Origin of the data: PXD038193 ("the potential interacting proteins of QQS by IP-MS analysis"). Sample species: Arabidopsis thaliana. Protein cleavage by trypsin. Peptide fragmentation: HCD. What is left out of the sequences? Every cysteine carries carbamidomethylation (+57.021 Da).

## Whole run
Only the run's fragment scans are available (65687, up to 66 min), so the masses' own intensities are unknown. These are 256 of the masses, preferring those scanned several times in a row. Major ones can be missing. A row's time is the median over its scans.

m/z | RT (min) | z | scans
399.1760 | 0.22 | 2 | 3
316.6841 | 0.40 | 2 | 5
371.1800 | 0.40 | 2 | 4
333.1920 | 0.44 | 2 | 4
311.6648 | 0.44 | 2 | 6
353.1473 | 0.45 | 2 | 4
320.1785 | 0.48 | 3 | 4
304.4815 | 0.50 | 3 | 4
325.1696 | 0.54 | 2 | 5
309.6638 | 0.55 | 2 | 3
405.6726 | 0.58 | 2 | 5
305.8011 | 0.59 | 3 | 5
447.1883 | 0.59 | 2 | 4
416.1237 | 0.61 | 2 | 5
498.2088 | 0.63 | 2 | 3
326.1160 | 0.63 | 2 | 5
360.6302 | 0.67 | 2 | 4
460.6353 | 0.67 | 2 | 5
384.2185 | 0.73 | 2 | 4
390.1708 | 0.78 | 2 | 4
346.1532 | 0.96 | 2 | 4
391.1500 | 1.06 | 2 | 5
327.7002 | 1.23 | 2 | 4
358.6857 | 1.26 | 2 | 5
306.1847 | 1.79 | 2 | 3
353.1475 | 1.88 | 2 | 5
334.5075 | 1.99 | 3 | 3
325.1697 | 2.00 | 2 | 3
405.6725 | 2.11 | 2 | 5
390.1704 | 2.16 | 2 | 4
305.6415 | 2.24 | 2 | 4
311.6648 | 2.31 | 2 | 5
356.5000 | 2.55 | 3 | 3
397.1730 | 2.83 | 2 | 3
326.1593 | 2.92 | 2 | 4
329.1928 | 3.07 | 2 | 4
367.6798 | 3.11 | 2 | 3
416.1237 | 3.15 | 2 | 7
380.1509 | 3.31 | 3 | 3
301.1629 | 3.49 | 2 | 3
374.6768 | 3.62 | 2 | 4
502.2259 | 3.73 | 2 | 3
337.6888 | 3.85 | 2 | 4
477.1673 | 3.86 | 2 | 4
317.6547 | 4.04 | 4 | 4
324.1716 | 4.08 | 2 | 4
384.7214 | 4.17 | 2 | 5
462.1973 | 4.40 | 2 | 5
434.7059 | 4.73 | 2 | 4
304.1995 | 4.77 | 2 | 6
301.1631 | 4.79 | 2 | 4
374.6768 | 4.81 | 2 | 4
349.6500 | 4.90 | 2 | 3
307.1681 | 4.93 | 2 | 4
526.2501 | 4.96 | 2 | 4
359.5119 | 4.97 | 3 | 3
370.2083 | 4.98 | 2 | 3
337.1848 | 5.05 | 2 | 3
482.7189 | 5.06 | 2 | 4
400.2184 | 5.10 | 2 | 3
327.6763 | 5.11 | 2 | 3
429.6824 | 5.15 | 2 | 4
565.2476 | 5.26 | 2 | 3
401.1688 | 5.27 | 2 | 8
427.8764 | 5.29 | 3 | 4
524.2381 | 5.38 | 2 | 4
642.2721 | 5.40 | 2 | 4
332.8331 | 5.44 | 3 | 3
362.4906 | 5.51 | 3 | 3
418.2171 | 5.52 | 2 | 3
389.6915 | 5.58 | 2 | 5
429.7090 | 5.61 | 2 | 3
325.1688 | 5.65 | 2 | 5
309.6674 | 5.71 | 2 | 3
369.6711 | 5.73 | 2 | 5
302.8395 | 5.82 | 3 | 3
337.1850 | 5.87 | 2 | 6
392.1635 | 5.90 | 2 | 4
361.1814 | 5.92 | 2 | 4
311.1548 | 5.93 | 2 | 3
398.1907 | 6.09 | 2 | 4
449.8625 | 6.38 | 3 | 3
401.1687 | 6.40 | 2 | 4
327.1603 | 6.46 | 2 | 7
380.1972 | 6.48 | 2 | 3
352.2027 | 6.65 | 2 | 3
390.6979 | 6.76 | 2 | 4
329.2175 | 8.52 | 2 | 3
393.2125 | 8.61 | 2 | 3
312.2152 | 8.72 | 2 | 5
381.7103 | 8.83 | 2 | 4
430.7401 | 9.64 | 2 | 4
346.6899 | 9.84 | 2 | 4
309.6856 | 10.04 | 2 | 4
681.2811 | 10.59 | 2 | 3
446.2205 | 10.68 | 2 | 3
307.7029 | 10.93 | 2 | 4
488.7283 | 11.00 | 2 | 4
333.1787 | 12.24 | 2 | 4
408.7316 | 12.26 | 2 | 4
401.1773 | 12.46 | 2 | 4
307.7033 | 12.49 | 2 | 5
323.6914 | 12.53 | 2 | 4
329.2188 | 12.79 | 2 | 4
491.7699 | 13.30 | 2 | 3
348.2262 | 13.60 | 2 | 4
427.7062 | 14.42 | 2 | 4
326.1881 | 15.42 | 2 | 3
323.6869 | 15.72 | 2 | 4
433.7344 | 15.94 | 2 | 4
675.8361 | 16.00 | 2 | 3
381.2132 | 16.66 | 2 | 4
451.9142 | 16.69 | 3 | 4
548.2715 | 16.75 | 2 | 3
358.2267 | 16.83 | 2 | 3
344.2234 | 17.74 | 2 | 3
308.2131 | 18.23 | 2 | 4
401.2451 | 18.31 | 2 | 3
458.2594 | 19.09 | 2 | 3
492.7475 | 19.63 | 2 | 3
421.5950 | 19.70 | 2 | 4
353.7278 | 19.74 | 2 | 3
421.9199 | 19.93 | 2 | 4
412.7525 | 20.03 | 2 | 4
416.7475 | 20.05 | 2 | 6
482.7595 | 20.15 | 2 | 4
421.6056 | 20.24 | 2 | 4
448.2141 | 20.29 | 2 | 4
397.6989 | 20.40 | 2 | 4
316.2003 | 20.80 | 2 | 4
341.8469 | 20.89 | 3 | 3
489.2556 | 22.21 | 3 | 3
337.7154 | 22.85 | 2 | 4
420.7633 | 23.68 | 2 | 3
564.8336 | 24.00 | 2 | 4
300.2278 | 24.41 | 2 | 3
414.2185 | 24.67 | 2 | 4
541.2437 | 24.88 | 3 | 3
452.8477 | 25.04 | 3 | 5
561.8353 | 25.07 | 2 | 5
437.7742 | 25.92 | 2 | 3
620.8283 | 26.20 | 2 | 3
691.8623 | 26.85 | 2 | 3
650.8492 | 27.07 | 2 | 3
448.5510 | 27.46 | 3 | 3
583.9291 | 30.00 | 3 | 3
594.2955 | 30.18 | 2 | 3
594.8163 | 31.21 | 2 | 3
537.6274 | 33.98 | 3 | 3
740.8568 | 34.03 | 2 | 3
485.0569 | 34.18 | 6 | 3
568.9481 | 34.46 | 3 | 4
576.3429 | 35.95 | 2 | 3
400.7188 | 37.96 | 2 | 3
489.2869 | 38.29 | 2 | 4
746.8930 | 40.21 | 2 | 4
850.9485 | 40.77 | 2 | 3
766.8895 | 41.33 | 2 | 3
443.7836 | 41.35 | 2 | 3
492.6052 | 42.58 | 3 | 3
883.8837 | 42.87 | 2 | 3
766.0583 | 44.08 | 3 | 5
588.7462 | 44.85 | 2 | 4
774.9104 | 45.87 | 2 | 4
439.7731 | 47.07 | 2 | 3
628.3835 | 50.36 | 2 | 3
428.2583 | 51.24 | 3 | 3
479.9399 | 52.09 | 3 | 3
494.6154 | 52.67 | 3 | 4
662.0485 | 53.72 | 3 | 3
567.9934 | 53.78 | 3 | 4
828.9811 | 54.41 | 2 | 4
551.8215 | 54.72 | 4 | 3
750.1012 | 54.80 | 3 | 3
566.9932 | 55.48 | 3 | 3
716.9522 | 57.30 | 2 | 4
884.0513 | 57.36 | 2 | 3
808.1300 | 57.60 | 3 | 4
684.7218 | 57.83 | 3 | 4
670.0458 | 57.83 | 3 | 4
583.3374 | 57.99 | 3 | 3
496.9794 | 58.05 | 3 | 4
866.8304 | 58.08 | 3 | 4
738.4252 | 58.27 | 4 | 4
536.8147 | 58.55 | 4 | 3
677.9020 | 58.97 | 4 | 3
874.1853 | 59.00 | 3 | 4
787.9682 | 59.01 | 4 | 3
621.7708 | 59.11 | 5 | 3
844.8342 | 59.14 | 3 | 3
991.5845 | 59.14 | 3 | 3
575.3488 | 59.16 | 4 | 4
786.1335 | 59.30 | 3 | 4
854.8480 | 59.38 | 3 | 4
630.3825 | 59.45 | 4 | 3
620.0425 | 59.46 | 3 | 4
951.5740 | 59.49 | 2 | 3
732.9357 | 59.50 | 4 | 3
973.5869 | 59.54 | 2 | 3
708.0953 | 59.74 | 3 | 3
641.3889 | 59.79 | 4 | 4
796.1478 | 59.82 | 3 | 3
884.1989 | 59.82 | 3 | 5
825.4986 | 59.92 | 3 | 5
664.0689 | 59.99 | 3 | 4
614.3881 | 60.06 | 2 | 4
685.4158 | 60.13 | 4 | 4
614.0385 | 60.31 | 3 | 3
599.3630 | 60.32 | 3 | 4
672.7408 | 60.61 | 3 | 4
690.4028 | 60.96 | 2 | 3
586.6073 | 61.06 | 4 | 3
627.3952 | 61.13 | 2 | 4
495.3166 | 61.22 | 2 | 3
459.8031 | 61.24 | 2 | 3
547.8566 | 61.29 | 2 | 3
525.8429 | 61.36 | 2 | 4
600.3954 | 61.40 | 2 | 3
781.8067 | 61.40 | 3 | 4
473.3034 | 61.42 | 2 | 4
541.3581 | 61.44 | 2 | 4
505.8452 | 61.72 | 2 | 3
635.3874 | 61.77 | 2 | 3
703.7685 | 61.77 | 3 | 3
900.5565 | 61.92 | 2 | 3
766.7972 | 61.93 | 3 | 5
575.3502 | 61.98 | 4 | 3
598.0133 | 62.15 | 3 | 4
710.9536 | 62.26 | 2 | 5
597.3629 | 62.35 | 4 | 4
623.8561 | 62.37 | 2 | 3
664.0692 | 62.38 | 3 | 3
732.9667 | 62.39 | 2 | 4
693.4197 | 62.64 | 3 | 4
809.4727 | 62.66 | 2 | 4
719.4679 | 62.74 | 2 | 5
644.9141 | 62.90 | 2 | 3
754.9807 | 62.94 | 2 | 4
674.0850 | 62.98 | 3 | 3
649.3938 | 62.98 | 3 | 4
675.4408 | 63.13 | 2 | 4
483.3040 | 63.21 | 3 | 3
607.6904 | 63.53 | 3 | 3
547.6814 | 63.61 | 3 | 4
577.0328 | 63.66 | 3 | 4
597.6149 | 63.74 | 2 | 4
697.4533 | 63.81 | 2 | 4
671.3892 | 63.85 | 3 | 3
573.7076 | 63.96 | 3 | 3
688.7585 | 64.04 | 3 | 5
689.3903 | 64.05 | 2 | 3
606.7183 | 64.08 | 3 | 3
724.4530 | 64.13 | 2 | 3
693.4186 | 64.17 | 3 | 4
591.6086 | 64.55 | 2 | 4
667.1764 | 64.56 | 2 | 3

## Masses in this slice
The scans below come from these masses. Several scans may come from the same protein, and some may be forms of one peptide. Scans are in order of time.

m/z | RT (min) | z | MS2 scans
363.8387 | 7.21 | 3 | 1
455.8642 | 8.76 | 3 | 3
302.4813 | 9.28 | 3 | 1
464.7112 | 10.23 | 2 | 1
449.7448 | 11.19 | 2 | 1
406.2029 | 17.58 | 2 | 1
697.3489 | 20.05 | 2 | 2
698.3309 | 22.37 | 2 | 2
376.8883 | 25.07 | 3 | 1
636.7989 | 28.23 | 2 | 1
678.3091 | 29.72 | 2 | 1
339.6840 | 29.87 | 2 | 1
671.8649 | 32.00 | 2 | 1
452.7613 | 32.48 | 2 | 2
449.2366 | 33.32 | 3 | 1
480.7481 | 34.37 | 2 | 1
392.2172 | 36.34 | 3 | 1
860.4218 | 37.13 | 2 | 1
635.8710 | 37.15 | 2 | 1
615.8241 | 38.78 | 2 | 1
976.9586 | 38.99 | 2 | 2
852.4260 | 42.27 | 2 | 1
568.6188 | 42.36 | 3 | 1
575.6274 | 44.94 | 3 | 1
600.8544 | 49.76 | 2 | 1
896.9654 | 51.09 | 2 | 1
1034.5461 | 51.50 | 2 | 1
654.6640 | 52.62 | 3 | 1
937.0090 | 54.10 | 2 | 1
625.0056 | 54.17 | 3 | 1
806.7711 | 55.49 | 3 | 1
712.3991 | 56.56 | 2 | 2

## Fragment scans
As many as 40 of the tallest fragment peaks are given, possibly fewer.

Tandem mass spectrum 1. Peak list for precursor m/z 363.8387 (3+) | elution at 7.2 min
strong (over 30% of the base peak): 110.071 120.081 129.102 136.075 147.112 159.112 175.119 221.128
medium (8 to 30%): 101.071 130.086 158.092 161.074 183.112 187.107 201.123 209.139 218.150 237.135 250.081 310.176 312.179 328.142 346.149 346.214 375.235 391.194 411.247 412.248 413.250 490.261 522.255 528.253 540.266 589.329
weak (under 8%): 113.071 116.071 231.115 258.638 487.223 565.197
Marked peaks:
y1+ +R: 175.119
y3+ +TD: 391.194
y4+ +H: 528.253
y1-NH3+: 158.092
b2-H2O+: 231.115
a2+: 221.128
Imm-Q: 101.071
Imm-H: 110.071
Imm-F: 120.081
Sequence: TFGGAQHTDR [0.90]

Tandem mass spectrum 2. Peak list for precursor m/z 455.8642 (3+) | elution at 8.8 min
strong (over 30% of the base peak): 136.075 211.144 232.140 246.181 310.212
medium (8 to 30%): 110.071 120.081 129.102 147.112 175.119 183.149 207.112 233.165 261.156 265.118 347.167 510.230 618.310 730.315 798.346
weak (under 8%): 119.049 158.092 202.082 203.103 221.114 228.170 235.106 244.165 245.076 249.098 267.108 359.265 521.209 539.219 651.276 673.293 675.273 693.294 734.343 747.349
Marked peaks:
y1+ +R: 175.119
y2+ +G: 232.140
y3+ +D: 347.167
y4+ +Y: 510.230
y5+ +Y: 673.293
y6+ +G: 730.315
b2+ +EH: 267.108
b5+ +GNT: 539.219
b7+ +PG: 693.294
y1-NH3+: 158.092
b2-H2O+: 249.098
b5-H2O+: 521.209
Imm-H: 110.071
Imm-Y: 136.075
Sequence: EHGNTPGYYDGR [0.99]

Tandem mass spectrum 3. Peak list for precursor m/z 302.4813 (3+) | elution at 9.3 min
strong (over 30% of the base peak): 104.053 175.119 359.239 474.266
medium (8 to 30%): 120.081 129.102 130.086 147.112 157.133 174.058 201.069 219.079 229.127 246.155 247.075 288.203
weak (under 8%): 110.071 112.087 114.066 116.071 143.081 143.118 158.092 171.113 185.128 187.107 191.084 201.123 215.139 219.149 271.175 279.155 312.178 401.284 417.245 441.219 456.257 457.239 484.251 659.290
Marked peaks:
y1+ +R: 175.119
y2+ +L: 288.203
y3+ +A: 359.239
y4+ +D: 474.266
y1-NH3+: 158.092
y2-NH3+: 271.175
y4-H2O+: 456.257
y4-NH3+: 457.239
y4-NH3++: 229.127
AL-CO internal: 157.133
AL internal: 185.128
MD-CO internal: 219.079
MD internal: 247.075
Imm-M: 104.053
Imm-R-NH3: 112.087
Sequence: WNMDALR [0.80] / FVSMEHR [0.10]
More than one peptide fits the precursor and some of the fragments.

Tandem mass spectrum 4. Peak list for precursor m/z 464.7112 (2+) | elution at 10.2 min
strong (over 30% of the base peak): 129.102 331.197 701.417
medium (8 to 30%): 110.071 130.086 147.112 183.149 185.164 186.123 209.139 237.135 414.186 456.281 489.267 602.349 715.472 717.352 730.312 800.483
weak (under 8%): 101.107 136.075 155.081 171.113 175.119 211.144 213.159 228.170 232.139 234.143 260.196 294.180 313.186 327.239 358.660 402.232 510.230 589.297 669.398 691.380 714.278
Relative to scan 2, this peptide measures about 437.16 Da lighter. Shared peaks include that scan's y1+, y2+, y4+ and y6+.
Marked peaks:
y1+ +R: 175.119
y2+ +G: 232.139
y4+ +YD: 510.230
y6+ +GY: 730.312
y7++ +P: 414.186
a2+: 171.113
Imm-Y: 136.075
Sequence: TPGYYDGR [0.85]

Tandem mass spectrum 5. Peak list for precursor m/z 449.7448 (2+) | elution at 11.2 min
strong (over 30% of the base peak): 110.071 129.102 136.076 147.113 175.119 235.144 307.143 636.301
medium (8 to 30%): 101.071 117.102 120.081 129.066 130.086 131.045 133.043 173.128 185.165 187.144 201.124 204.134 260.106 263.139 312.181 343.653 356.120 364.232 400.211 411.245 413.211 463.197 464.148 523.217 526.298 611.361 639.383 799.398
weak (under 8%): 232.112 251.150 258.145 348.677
Marked peaks:
y1+ +K: 147.113
b2+ +HL: 251.150
y1-H2O+: 129.102
y1-NH3+: 130.086
Imm-H: 110.071
Sequence: HLESWVK [0.20] / MGALHELK [0.15]
More than one peptide fits the precursor and some of the fragments.

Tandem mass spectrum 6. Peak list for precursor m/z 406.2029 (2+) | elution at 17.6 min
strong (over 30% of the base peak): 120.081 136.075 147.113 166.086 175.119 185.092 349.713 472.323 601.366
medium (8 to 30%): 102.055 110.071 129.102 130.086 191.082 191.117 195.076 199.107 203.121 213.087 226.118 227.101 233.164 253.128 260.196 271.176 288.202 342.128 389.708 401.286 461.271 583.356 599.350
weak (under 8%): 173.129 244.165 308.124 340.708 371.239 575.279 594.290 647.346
Marked peaks:
y1+ +F: 166.086
b5+: 575.279
PGA internal: 226.118
Imm-E: 102.055
Imm-F: 120.081
Imm-Y: 136.075
Sequence: KEYPGAF [0.30]

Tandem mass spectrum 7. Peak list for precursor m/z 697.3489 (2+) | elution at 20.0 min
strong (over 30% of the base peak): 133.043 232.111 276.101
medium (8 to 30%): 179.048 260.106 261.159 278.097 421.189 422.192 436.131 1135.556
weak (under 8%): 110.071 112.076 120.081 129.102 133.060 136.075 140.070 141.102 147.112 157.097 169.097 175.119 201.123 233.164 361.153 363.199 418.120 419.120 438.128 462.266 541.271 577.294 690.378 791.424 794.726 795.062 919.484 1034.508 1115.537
Marked peaks: nothing assigned
Sequence: no confident match

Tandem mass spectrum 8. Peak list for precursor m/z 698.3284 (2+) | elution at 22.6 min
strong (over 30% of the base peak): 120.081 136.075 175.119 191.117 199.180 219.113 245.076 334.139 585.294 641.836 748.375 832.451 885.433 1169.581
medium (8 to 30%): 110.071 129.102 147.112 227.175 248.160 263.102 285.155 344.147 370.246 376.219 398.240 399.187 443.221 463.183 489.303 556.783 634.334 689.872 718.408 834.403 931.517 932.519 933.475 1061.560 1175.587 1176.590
Marked peaks:
y1+ +K: 147.112
y7+: 834.403
y8+ +V: 933.475
y10+ +NQ: 1175.587
y1-H2O+: 129.102
Imm-Y: 136.075
Sequence: YGNQVMAEELNK [0.90]
Another precursor seems to contribute: AFDEVNTQLQTK (2+), giving b2+ 219.113, y2+ 248.160, b3+ 334.139, y3+ 376.219, b4+ 463.183, y4+ 489.303, y6+ 718.408, y7+ 832.451, y8+ 931.517

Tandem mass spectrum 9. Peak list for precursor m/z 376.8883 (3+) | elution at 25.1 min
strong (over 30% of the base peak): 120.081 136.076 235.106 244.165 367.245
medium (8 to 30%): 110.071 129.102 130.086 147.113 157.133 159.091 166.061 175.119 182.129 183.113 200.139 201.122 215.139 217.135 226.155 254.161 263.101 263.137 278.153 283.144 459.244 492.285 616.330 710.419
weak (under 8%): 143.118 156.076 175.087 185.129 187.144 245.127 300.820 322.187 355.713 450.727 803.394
Marked peaks:
y1+ +R: 175.119
y6+: 710.419
y6++: 355.713
b2+ +LA: 185.129
b4-H2O++: 201.122
a2+: 157.133
Imm-H: 110.071
Sequence: LAPHPPDLIR [0.90]

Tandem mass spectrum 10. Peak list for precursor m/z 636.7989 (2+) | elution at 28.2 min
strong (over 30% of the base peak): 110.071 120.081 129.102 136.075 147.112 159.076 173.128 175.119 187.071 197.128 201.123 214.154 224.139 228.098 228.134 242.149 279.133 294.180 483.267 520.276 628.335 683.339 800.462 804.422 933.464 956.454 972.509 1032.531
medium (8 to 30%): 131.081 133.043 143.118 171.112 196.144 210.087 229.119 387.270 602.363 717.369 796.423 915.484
Marked peaks:
y1+ +K: 147.112
y2+ +F: 294.180
y4+ +PE: 520.276
y5+ +Y: 683.339
y6+ +I: 796.423
y7+ +C: 956.454
b2+ +AS: 159.076
y1-H2O+: 129.102
b3-H2O+: 228.098
a2+: 131.081
Imm-F: 120.081
Imm-C(cam): 133.043
Imm-Y: 136.075
Sequence: ASSACIYPEFK [0.99]

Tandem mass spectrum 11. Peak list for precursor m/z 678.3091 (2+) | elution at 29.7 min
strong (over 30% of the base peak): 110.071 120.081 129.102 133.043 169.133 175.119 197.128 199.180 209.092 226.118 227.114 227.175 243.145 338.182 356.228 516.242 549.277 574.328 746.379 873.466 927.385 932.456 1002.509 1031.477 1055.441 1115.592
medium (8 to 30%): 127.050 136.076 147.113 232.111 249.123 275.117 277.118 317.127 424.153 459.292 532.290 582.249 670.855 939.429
Marked peaks:
y1+ +R: 175.119
y5+: 574.328
y7+ +GD: 746.379
y8+ +W: 932.456
b2+ +FE: 277.118
b3+ +M[+15.9949]: 424.153
a2+: 249.123
Imm-F: 120.081
Sequence: FEM[+15.9949]WGDGLQTR [0.99]

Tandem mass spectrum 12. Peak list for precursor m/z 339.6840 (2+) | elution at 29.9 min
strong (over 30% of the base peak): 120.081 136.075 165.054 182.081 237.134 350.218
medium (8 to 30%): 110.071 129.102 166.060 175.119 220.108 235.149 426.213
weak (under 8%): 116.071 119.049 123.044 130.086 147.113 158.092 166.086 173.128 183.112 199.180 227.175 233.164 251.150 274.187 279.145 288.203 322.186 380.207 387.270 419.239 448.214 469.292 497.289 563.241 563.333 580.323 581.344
Marked peaks: nothing assigned
Sequence: no confident match

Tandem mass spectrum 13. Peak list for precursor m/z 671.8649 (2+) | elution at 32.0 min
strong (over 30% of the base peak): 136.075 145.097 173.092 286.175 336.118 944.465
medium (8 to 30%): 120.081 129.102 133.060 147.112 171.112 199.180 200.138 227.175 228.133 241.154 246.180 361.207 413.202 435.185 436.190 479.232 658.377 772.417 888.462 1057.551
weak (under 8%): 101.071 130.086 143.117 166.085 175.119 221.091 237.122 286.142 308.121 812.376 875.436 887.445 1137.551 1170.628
Marked peaks:
y1+ +K: 147.112
y2+ +V: 246.180
y3+ +D: 361.207
y6+ +PSI: 658.377
y7+ +N: 772.417
y8+ +D: 887.445
y9+ +G: 944.465
y10+ +L: 1057.551
y11+ +L: 1170.628
b2+ +TA: 173.092
b3+ +L: 286.175
y1-H2O+: 129.102
y1-NH3+: 130.086
a2+: 145.097
LG-CO internal: 143.117
LG internal: 171.112
LL-CO internal: 199.180
LL internal: 227.175
PSID internal: 413.202
Sequence: TALLGDNPSIDVK [0.99]

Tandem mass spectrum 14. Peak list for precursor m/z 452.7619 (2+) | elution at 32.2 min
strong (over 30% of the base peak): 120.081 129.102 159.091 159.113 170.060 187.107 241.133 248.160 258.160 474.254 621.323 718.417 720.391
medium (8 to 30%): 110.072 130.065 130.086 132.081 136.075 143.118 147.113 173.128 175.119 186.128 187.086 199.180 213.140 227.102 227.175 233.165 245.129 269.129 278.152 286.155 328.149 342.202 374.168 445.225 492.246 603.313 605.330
Marked peaks:
y1+ +K: 147.113
y2+ +M: 278.152
y4+ +DV: 492.246
y5+ +I: 605.330
y6+ +I: 718.417
b2+ +SV: 187.107
y1-H2O+: 129.102
y1-NH3+: 130.086
a2+: 159.113
Sequence: SVIIDVMK [0.99]

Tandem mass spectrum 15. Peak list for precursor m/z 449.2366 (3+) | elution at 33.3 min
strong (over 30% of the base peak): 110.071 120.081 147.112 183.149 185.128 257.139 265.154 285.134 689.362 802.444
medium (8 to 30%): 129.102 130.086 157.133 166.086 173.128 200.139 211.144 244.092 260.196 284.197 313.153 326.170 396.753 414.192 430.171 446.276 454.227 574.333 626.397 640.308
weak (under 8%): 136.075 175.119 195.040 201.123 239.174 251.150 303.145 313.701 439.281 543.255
Marked peaks:
y1+ +K: 147.112
y2+ +L: 260.196
y1-H2O+: 129.102
y1-NH3+: 130.086
Imm-H: 110.071
Imm-F: 120.081
Sequence: CFLHVSENVLK [0.60]

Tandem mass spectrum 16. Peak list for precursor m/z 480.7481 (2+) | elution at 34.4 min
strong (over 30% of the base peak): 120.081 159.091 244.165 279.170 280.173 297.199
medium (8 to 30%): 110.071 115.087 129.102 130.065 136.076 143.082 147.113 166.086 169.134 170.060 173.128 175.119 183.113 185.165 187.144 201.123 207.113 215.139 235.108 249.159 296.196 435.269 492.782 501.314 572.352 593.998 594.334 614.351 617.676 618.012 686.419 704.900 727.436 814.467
Marked peaks:
y1+ +R: 175.119
y4+ +NLV: 501.314
y5+ +A: 572.352
Imm-W: 159.091
Sequence: DSWANLVR [0.90]

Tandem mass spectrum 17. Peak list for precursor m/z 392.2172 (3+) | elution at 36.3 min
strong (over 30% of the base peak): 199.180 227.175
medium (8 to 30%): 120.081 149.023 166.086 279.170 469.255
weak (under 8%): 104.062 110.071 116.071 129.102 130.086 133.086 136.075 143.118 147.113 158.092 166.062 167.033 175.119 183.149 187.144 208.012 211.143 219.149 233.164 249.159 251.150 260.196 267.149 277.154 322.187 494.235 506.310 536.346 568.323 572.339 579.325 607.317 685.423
Marked peaks:
y1+ +R: 175.119
y2+ +F: 322.187
y3+ +F: 469.255
y4+ +V: 568.323
b2+ +IH: 251.150
b4+ +QD: 494.235
b5+ +L: 607.317
y1-NH3+: 158.092
a5+: 579.325
Imm-H: 110.071
Imm-F: 120.081
Sequence: IHQDLVFFR [0.99]

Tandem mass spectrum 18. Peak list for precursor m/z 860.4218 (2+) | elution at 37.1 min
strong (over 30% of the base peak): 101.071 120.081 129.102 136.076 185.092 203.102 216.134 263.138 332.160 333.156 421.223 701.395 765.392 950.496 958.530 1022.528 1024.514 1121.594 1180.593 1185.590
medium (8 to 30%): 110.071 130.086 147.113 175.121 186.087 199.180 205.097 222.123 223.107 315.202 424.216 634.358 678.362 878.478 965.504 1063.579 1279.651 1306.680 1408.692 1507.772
Marked peaks:
y1+ +R: 175.121
y3+ +VM[+15.9949]: 421.223
y6+ +SAV: 678.362
y7+ +S: 765.392
y8+ +I: 878.478
y9+ +S: 965.504
y10+ +G: 1022.528
y11+ +Y: 1185.590
b2+ +TT: 203.102
y7-CH4SO+: 701.395
y10-CH4SO+: 958.530
y11-CH4SO+: 1121.594
y13-CH4SO+: 1306.680
b2-H2O+: 185.092
b3-H2O+: 332.160
GQ internal: 186.087
FG internal: 205.097
FGQ internal: 333.156
Imm-Q: 101.071
Imm-F: 120.081
Imm-Y: 136.076
Sequence: TTFGQYGSISSAVVM[+15.9949]R [0.99]

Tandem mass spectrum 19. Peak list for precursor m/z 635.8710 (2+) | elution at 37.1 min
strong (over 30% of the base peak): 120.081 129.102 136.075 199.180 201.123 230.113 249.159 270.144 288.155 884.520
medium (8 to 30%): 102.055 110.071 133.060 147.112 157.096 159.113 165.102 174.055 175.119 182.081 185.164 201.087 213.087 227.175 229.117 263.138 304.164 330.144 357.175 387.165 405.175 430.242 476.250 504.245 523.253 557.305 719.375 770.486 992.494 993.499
Marked peaks:
y1+ +K: 147.112
y8+: 770.486
y9+ +N: 884.520
b3+ +SSL: 288.155
y1-H2O+: 129.102
b3-H2O+: 270.144
Sequence: SSLVNGPTAALLK [0.90]

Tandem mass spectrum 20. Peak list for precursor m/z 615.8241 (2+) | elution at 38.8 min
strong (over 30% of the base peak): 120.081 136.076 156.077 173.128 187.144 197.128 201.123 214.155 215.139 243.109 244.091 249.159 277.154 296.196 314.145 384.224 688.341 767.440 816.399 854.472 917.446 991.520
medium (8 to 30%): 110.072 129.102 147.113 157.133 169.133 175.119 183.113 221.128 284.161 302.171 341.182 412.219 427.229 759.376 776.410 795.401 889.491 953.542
Marked peaks:
y1+ +H: 156.077
y2+ +S: 243.109
y3+ +A: 314.145
y4+ +I: 427.229
y7+ +GGF: 688.341
y8+ +A: 759.376
y9+ +G: 816.399
y10+ +T: 917.446
b2+ +IS: 201.123
b2-H2O+: 183.113
b3-H2O+: 296.196
a2+: 173.128
IT-CO internal: 187.144
IT-H2O internal: 197.128
IT internal: 215.139
SIT-H2O internal: 284.161
SIT internal: 302.171
Imm-H: 110.072
Imm-F: 120.081
Sequence: ISITGAGGFIASH [0.99]

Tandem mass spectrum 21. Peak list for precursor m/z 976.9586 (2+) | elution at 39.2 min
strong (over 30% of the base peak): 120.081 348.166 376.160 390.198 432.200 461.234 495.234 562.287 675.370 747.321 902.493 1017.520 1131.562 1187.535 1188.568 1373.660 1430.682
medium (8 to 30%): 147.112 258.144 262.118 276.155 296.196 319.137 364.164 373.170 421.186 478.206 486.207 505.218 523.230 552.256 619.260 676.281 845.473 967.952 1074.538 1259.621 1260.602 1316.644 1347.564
Marked peaks:
y3+ +PCR: 432.200
y10+: 1187.535
y11+ +C: 1347.564
b3-H2O+: 296.196
b13-H2O+: 1373.660
parent-NH3++: 967.952
Sequence: VTLAGYCPVSDDLEPCR as its M+1 isotope [0.60]

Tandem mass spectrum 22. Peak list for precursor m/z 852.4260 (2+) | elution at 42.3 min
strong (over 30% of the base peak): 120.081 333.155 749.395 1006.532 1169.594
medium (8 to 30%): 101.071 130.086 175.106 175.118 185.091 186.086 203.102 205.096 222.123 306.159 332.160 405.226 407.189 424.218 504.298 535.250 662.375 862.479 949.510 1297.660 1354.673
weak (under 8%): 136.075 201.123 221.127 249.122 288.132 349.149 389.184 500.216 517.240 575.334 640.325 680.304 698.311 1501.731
Relative to scan 18, this peptide measures about 15.99 Da lighter. The peaks in common include scan 18's b2+ and y1+. Moved by the same mass: scan 18's y3+ to 405.226, y7+ to 749.395, y8+ to 862.479, y9+ to 949.510, y10+ to 1006.532.
Marked peaks:
y1+ +R: 175.118
y2+ +M: 306.159
y3+ +V: 405.226
y4+ +V: 504.298
y5+ +A: 575.334
y7+ +SS: 749.395
y8+ +I: 862.479
y9+ +S: 949.510
y10+ +G: 1006.532
y11+ +Y: 1169.594
y12+ +Q: 1297.660
y13+ +G: 1354.673
y14+ +F: 1501.731
b2+ +TT: 203.102
b4+ +FG: 407.189
b5+ +Q: 535.250
b6+ +Y: 698.311
y12-H2O++: 640.325
b2-H2O+: 185.091
b3-H2O+: 332.160
b4-H2O+: 389.184
b5-H2O+: 517.240
b6-H2O+: 680.304
a2+: 175.106
GQ internal: 186.086
SI internal: 201.123
FG internal: 205.096
TF-CO internal: 221.127
TF internal: 249.122
FGQ internal: 333.155
GQY internal: 349.149
Imm-Q: 101.071
Imm-F: 120.081
Imm-Y: 136.075
Sequence: TTFGQYGSISSAVVMR [0.99]

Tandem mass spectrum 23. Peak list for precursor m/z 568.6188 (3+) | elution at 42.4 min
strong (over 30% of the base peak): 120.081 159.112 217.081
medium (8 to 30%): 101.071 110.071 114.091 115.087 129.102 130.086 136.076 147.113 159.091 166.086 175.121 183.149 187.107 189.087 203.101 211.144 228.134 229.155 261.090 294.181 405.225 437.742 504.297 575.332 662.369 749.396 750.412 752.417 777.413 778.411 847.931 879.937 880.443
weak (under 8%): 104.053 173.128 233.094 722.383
The same neutral mass as scan 22, at another charge and at about the same time. The peaks in common include scan 22's b2+, y1+, y3+, y4+, y5+ and y7+.
Marked peaks:
y1+ +R: 175.121
y3+ +VM: 405.225
y4+ +V: 504.297
y5+ +A: 575.332
y6+ +S: 662.369
y7+ +S: 749.396
b2+ +TT: 203.101
Imm-Q: 101.071
Imm-M: 104.053
Imm-F: 120.081
Imm-Y: 136.076
Sequence: TTFGQYGSISSAVVMR [0.90]

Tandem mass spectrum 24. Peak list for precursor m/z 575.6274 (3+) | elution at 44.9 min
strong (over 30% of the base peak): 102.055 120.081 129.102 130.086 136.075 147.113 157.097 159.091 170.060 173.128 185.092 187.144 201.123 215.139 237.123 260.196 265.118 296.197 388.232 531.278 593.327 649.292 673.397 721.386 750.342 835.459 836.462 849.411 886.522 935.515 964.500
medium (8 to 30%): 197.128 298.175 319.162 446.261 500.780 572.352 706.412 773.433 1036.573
Marked peaks:
y1+ +K: 147.113
y2+ +L: 260.196
y4+ +AD: 446.261
y7+ +IDV: 773.433
y1-H2O+: 129.102
y1-NH3+: 130.086
Imm-E: 102.055
Imm-W: 159.091
Sequence: WGLVEGGHDIDVADLK as its M+1 isotope [0.90]

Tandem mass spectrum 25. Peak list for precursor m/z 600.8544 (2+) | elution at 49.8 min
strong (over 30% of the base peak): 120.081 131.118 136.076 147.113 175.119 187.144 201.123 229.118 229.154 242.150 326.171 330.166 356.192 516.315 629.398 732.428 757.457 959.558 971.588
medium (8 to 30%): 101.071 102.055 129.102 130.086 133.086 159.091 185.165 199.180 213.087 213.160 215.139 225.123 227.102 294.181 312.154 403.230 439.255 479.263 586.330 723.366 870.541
Marked peaks:
y1+ +K: 147.113
y2+ +F: 294.181
y6+: 732.428
y8+ +NL: 959.558
b2+ +LQ: 242.150
b3+ +N: 356.192
y1-H2O+: 129.102
y1-NH3+: 130.086
b2-NH3+: 225.123
LPD internal: 326.171
LPDI internal: 439.255
Imm-Q: 101.071
Imm-F: 120.081
Sequence: LQNLPDIIFK [0.95]
Another precursor seems to contribute: VETLQLLLDR (2+), giving y1+ 175.119, b2+ 229.118, b3+ 330.166, y3+ 403.230, y4+ 516.315, y5+ 629.398, y6+ 757.457, y7+ 870.541, y8+ 971.588

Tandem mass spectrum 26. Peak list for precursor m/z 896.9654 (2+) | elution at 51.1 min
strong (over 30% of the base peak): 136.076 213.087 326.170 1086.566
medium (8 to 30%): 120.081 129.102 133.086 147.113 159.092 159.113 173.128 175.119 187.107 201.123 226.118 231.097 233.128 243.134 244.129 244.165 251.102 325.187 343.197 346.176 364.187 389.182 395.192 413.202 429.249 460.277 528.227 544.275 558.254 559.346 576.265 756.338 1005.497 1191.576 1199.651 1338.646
Marked peaks:
y1+ +K: 147.113
y4+ +ELA: 460.277
y5+ +V: 559.346
y10+: 1086.566
y11+ +L: 1199.651
b2+ +ET: 231.097
y1-H2O+: 129.102
y2-NH3+: 201.123
b2-H2O+: 213.087
b3-H2O+: 326.170
b4-H2O+: 413.202
b5-H2O+: 576.265
EL internal: 243.134
SY internal: 251.102
LSY-H2O internal: 346.176
LSY internal: 364.187
PDLSD internal: 528.227
Imm-Y: 136.076
Sequence: ETLSYLPDLSDVELAK [0.90]

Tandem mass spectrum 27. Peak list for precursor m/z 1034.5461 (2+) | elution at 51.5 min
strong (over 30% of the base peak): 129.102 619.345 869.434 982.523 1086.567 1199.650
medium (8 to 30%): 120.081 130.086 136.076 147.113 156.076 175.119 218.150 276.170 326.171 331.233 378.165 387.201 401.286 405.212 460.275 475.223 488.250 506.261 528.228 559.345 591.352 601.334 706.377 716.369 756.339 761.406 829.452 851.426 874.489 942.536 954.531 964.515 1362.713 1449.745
Compared with scan 26, the neutral mass is about 275.16 Da heavier. The peaks in common include scan 26's y1+, y4+, y5+, y10+ and y11+. Moved by the same mass: scan 26's b2+ to 506.261 (b4+ here).
Marked peaks:
y1+ +K: 147.113
y2+ +A: 218.150
y3+ +L: 331.233
y4+ +E: 460.275
y5+ +V: 559.345
y7+ +SD: 761.406
y8+ +L: 874.489
y10+ +PD: 1086.567
y11+ +L: 1199.650
y12+ +Y: 1362.713
y13+ +S: 1449.745
b2+ +KF: 276.170
b3+ +E: 405.212
b4+ +T: 506.261
b5+ +L: 619.345
b6+ +S: 706.377
b7+ +Y: 869.434
b8+ +L: 982.523
y1-H2O+: 129.102
y1-NH3+: 130.086
y13-H2O++: 716.369
b3-H2O+: 387.201
b4-H2O+: 488.250
b5-H2O+: 601.334
b7-H2O+: 851.426
b8-H2O+: 964.515
a5+: 591.352
a8+: 954.531
LPD internal: 326.171
FET internal: 378.165
PDLSD internal: 528.228
Imm-F: 120.081
Imm-Y: 136.076
Sequence: KFETLSYLPDLSDVELAK [0.99]

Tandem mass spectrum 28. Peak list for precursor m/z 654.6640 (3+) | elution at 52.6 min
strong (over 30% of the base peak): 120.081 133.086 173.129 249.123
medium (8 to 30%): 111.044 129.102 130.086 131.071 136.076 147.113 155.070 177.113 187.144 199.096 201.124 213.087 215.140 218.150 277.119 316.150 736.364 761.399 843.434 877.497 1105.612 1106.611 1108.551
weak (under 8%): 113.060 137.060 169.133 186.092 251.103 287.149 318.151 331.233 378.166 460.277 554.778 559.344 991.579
Compared with scan 27, this peptide measures about 106.11 Da lighter. The peaks in common include scan 27's y1+, y2+, y3+, y4+, y5+ and y7+.
Marked peaks:
y1+ +K: 147.113
y2+ +A: 218.150
y3+ +L: 331.233
y4+ +E: 460.277
y5+ +V: 559.344
y7+ +SD: 761.399
y10+ +PD[+21.9819]L: 1108.551
y10++: 554.778
y13++ +SYL: 736.364
y15++ +TL: 843.434
b2+ +FE: 277.119
b3+ +T: 378.166
y1-H2O+: 129.102
y1-NH3+: 130.086
y2-NH3+: 201.124
a2+: 249.123
TL-CO internal: 187.144
TL internal: 215.140
SY internal: 251.103
LSD internal: 316.150
Imm-F: 120.081
Imm-Y: 136.076
Sequence: FETLSYLPDLSDVELAK with a sodium ion in place of a proton (+21.982 Da) (unlocalised) [0.90]

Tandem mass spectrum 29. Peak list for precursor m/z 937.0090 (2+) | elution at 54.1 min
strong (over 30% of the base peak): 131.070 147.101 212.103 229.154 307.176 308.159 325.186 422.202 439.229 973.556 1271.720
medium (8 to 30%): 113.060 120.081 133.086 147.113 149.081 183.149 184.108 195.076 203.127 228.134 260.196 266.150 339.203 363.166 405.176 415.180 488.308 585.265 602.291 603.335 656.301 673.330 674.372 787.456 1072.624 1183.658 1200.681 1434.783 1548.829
Marked peaks:
y1+ +K: 147.113
y2+ +L: 260.196
y4+ +DI: 488.308
y5+ +D: 603.335
y6+ +A: 674.372
y7+ +L: 787.456
y9+ +SV: 973.556
y10+ +V: 1072.624
y11+ +Q: 1200.681
y12+ +A: 1271.720
y13+ +Y: 1434.783
y14+ +N: 1548.829
b2+ +NP: 212.103
b3+ +L: 325.186
b4+ +N: 439.229
b5+ +Y: 602.291
b6+ +A: 673.330
y11-NH3+: 1183.658
b2-NH3+: 195.076
b3-H2O+: 307.176
b3-NH3+: 308.159
b4-NH3+: 422.202
b5-NH3+: 585.265
b6-NH3+: 656.301
a2+: 184.108
LN internal: 228.134
YAQ internal: 363.166
LADD internal: 415.180
Sequence: NPLNYAQVSVLADDILK [0.99]

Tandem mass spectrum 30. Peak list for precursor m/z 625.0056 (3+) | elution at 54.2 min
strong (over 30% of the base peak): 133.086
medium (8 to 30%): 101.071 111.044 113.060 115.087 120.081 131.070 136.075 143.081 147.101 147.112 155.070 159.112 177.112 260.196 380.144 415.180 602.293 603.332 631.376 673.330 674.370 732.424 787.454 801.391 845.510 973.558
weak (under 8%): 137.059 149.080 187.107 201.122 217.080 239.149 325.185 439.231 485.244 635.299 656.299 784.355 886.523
The same neutral mass as scan 29, at another charge and at about the same time. Shared peaks include that scan's b5+, b6+, y1+, y2+, y5+, y6+, y7+ and y9+.
Marked peaks:
y1+ +K: 147.112
y2+ +L: 260.196
y5+ +DDI: 603.332
y6+ +A: 674.370
y7+ +L: 787.454
y8+ +V: 886.523
y9+ +S: 973.558
b3+ +NPL: 325.185
b4+ +N: 439.231
b5+ +Y: 602.293
b6+ +A: 673.330
b7+ +Q: 801.391
b6-NH3+: 656.299
b7-NH3+: 784.355
LADD internal: 415.180
Imm-Q: 101.071
Imm-Y: 136.075
Sequence: NPLNYAQVSVLADDILK [0.99]

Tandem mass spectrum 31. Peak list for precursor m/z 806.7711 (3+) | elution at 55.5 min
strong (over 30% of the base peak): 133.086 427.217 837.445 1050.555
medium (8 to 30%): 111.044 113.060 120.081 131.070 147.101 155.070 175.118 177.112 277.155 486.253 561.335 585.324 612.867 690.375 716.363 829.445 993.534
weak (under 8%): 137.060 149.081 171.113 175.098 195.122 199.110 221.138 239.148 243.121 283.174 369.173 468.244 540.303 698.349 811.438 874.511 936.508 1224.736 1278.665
Marked peaks:
y1+ +R: 175.118
y5+: 561.335
y6+ +E: 690.375
y7+ +F: 837.445
y8+ +V: 936.508
y9+ +G: 993.534
y10+ +G: 1050.555
y12+ +DL: 1278.665
b2+ +PT: 199.110
b5+ +STV: 486.253
b6+ +V: 585.324
b7+ +M: 716.363
b8+ +I: 829.445
b4-H2O+: 369.173
b5-H2O+: 468.244
b7-H2O+: 698.349
b8-H2O+: 811.438
a2+: 171.113
PTID internal: 427.217
PTIDL internal: 540.303
Imm-F: 120.081
Sequence: PTSTVVMIPTIDLGGVFESTVVR [0.99]

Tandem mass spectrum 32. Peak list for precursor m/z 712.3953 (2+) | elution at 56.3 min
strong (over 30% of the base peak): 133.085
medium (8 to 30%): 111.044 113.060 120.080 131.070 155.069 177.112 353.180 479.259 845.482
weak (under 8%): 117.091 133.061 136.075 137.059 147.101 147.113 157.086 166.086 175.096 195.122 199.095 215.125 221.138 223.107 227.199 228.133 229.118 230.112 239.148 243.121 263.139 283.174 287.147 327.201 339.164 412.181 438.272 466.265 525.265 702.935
Marked peaks: nothing assigned
Sequence: no confident match

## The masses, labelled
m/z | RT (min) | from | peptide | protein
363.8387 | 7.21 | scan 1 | TFGGAQHTDR | GSL-OH
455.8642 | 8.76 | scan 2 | EHGNTPGYYDGR | RBCS-2B (or a close relative)
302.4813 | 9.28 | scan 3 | WNMDALR (uncertain) | -
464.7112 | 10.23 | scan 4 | TPGYYDGR | RBCS-2B (or a close relative)
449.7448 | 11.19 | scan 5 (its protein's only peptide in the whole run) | HLESWVK (only a guess) | FAB1B, if the peptide is right (rests on one peptide)
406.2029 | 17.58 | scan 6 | KEYPGAF (only a guess) | RBCS-2B (or a close relative), if the peptide is right
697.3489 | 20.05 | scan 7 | not assigned | -
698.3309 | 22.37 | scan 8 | YGNQVMAEELNK | GATA
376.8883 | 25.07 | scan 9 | LAPHPPDLIR | SET domain-containing protein (A0A654ECW4)
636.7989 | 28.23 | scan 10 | ASSACIYPEFK | At5g28840
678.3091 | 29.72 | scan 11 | FEM[+15.9949]WGDGLQTR | At5g28840
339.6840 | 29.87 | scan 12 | not assigned | -
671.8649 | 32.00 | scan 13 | TALLGDNPSIDVK | ATPC
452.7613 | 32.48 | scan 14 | SVIIDVMK | SET domain-containing protein (A0A654ECW4)
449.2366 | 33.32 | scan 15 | CFLHVSENVLK (uncertain) | GATA, if the peptide is right
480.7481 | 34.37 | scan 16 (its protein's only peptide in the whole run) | DSWANLVR | F15G16.80 (rests on one peptide)
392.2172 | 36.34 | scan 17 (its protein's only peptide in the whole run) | IHQDLVFFR | ATP synthase mitochondrial F1 complex assembly factor 2 (A0A178U9M1) (rests on one peptide)
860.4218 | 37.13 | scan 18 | TTFGQYGSISSAVVM[+15.9949]R | PAB4
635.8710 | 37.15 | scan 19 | SSLVNGPTAALLK | Leucine-rich repeat protein contains similarity to elicitor-inducible receptor EIR (Q9LUQ2)
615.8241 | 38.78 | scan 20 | ISITGAGGFIASH | At5g28840
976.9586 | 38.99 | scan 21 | VTLAGYCPVSDDLEPCR as its M+1 isotope (uncertain) | hypothetical protein (A0A7G2EYR4), if the peptide is right
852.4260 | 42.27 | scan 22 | TTFGQYGSISSAVVMR | PAB4
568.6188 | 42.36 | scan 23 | TTFGQYGSISSAVVMR | PAB4
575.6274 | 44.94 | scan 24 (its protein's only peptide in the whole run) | WGLVEGGHDIDVADLK as its M+1 isotope | ATP synthase mitochondrial F1 complex assembly factor 2 (A0A178U9M1) (rests on one peptide)
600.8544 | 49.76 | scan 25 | LQNLPDIIFK | hypothetical protein (A0A7G2EYR4)
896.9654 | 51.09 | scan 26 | ETLSYLPDLSDVELAK | RBCS-2B (or a close relative)
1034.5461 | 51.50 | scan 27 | KFETLSYLPDLSDVELAK | RBCS-2B (or a close relative)
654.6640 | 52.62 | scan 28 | FETLSYLPDLSDVELAK and a sodium ion in place of a proton (+21.982 Da), position not fixed by the fragments | RBCS-2B (or a close relative)
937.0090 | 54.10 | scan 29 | NPLNYAQVSVLADDILK | ATPC
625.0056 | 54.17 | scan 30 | NPLNYAQVSVLADDILK | ATPC
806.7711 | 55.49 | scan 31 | PTSTVVMIPTIDLGGVFESTVVR | GSL-OH
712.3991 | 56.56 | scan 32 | not assigned | -

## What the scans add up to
- Scans 1 and 31: 2 peptides of Probable 2-oxoacid dependent dioxygenase (GSL-OH, Q9SKK4). These scans cover residues 48-70 and 225-234 of its 359 residues.
- Scans 2, 4, 26, 27 and 28: 5 peptides of Ribulose bisphosphate carboxylase small subunit 2B, chloroplastic (RBCS-2B, P10797). These scans cover residues 66-83 and 109-120 of its 181 residues. Each could also come from a close relative. Scan 6 may belong here too.
- Scans 9 and 14: 2 peptides of SET domain-containing protein (AN1_LOCUS2610, A0A654ECW4). These scans cover residues 29-38 and 451-458 of its 476 residues.
- Scans 10, 11 and 20: 3 peptides of GDP-mannose 3,5-epimerase (At5g28840, Q93VR3). These scans cover residues 30-42, 141-151 and 233-243 of its 377 residues.
- Scans 13, 29 and 30: 2 peptides of ATP synthase subunit gamma, mitochondrial (ATPC, Q96250). These scans cover residues 91-103 and 173-189 of its 325 residues.
- Scans 17 and 24: 2 peptides of ATP synthase mitochondrial F1 complex assembly factor 2 (AXX17_At5g38390, A0A178U9M1). These scans cover residues 177-185 and 294-309 of its 325 residues.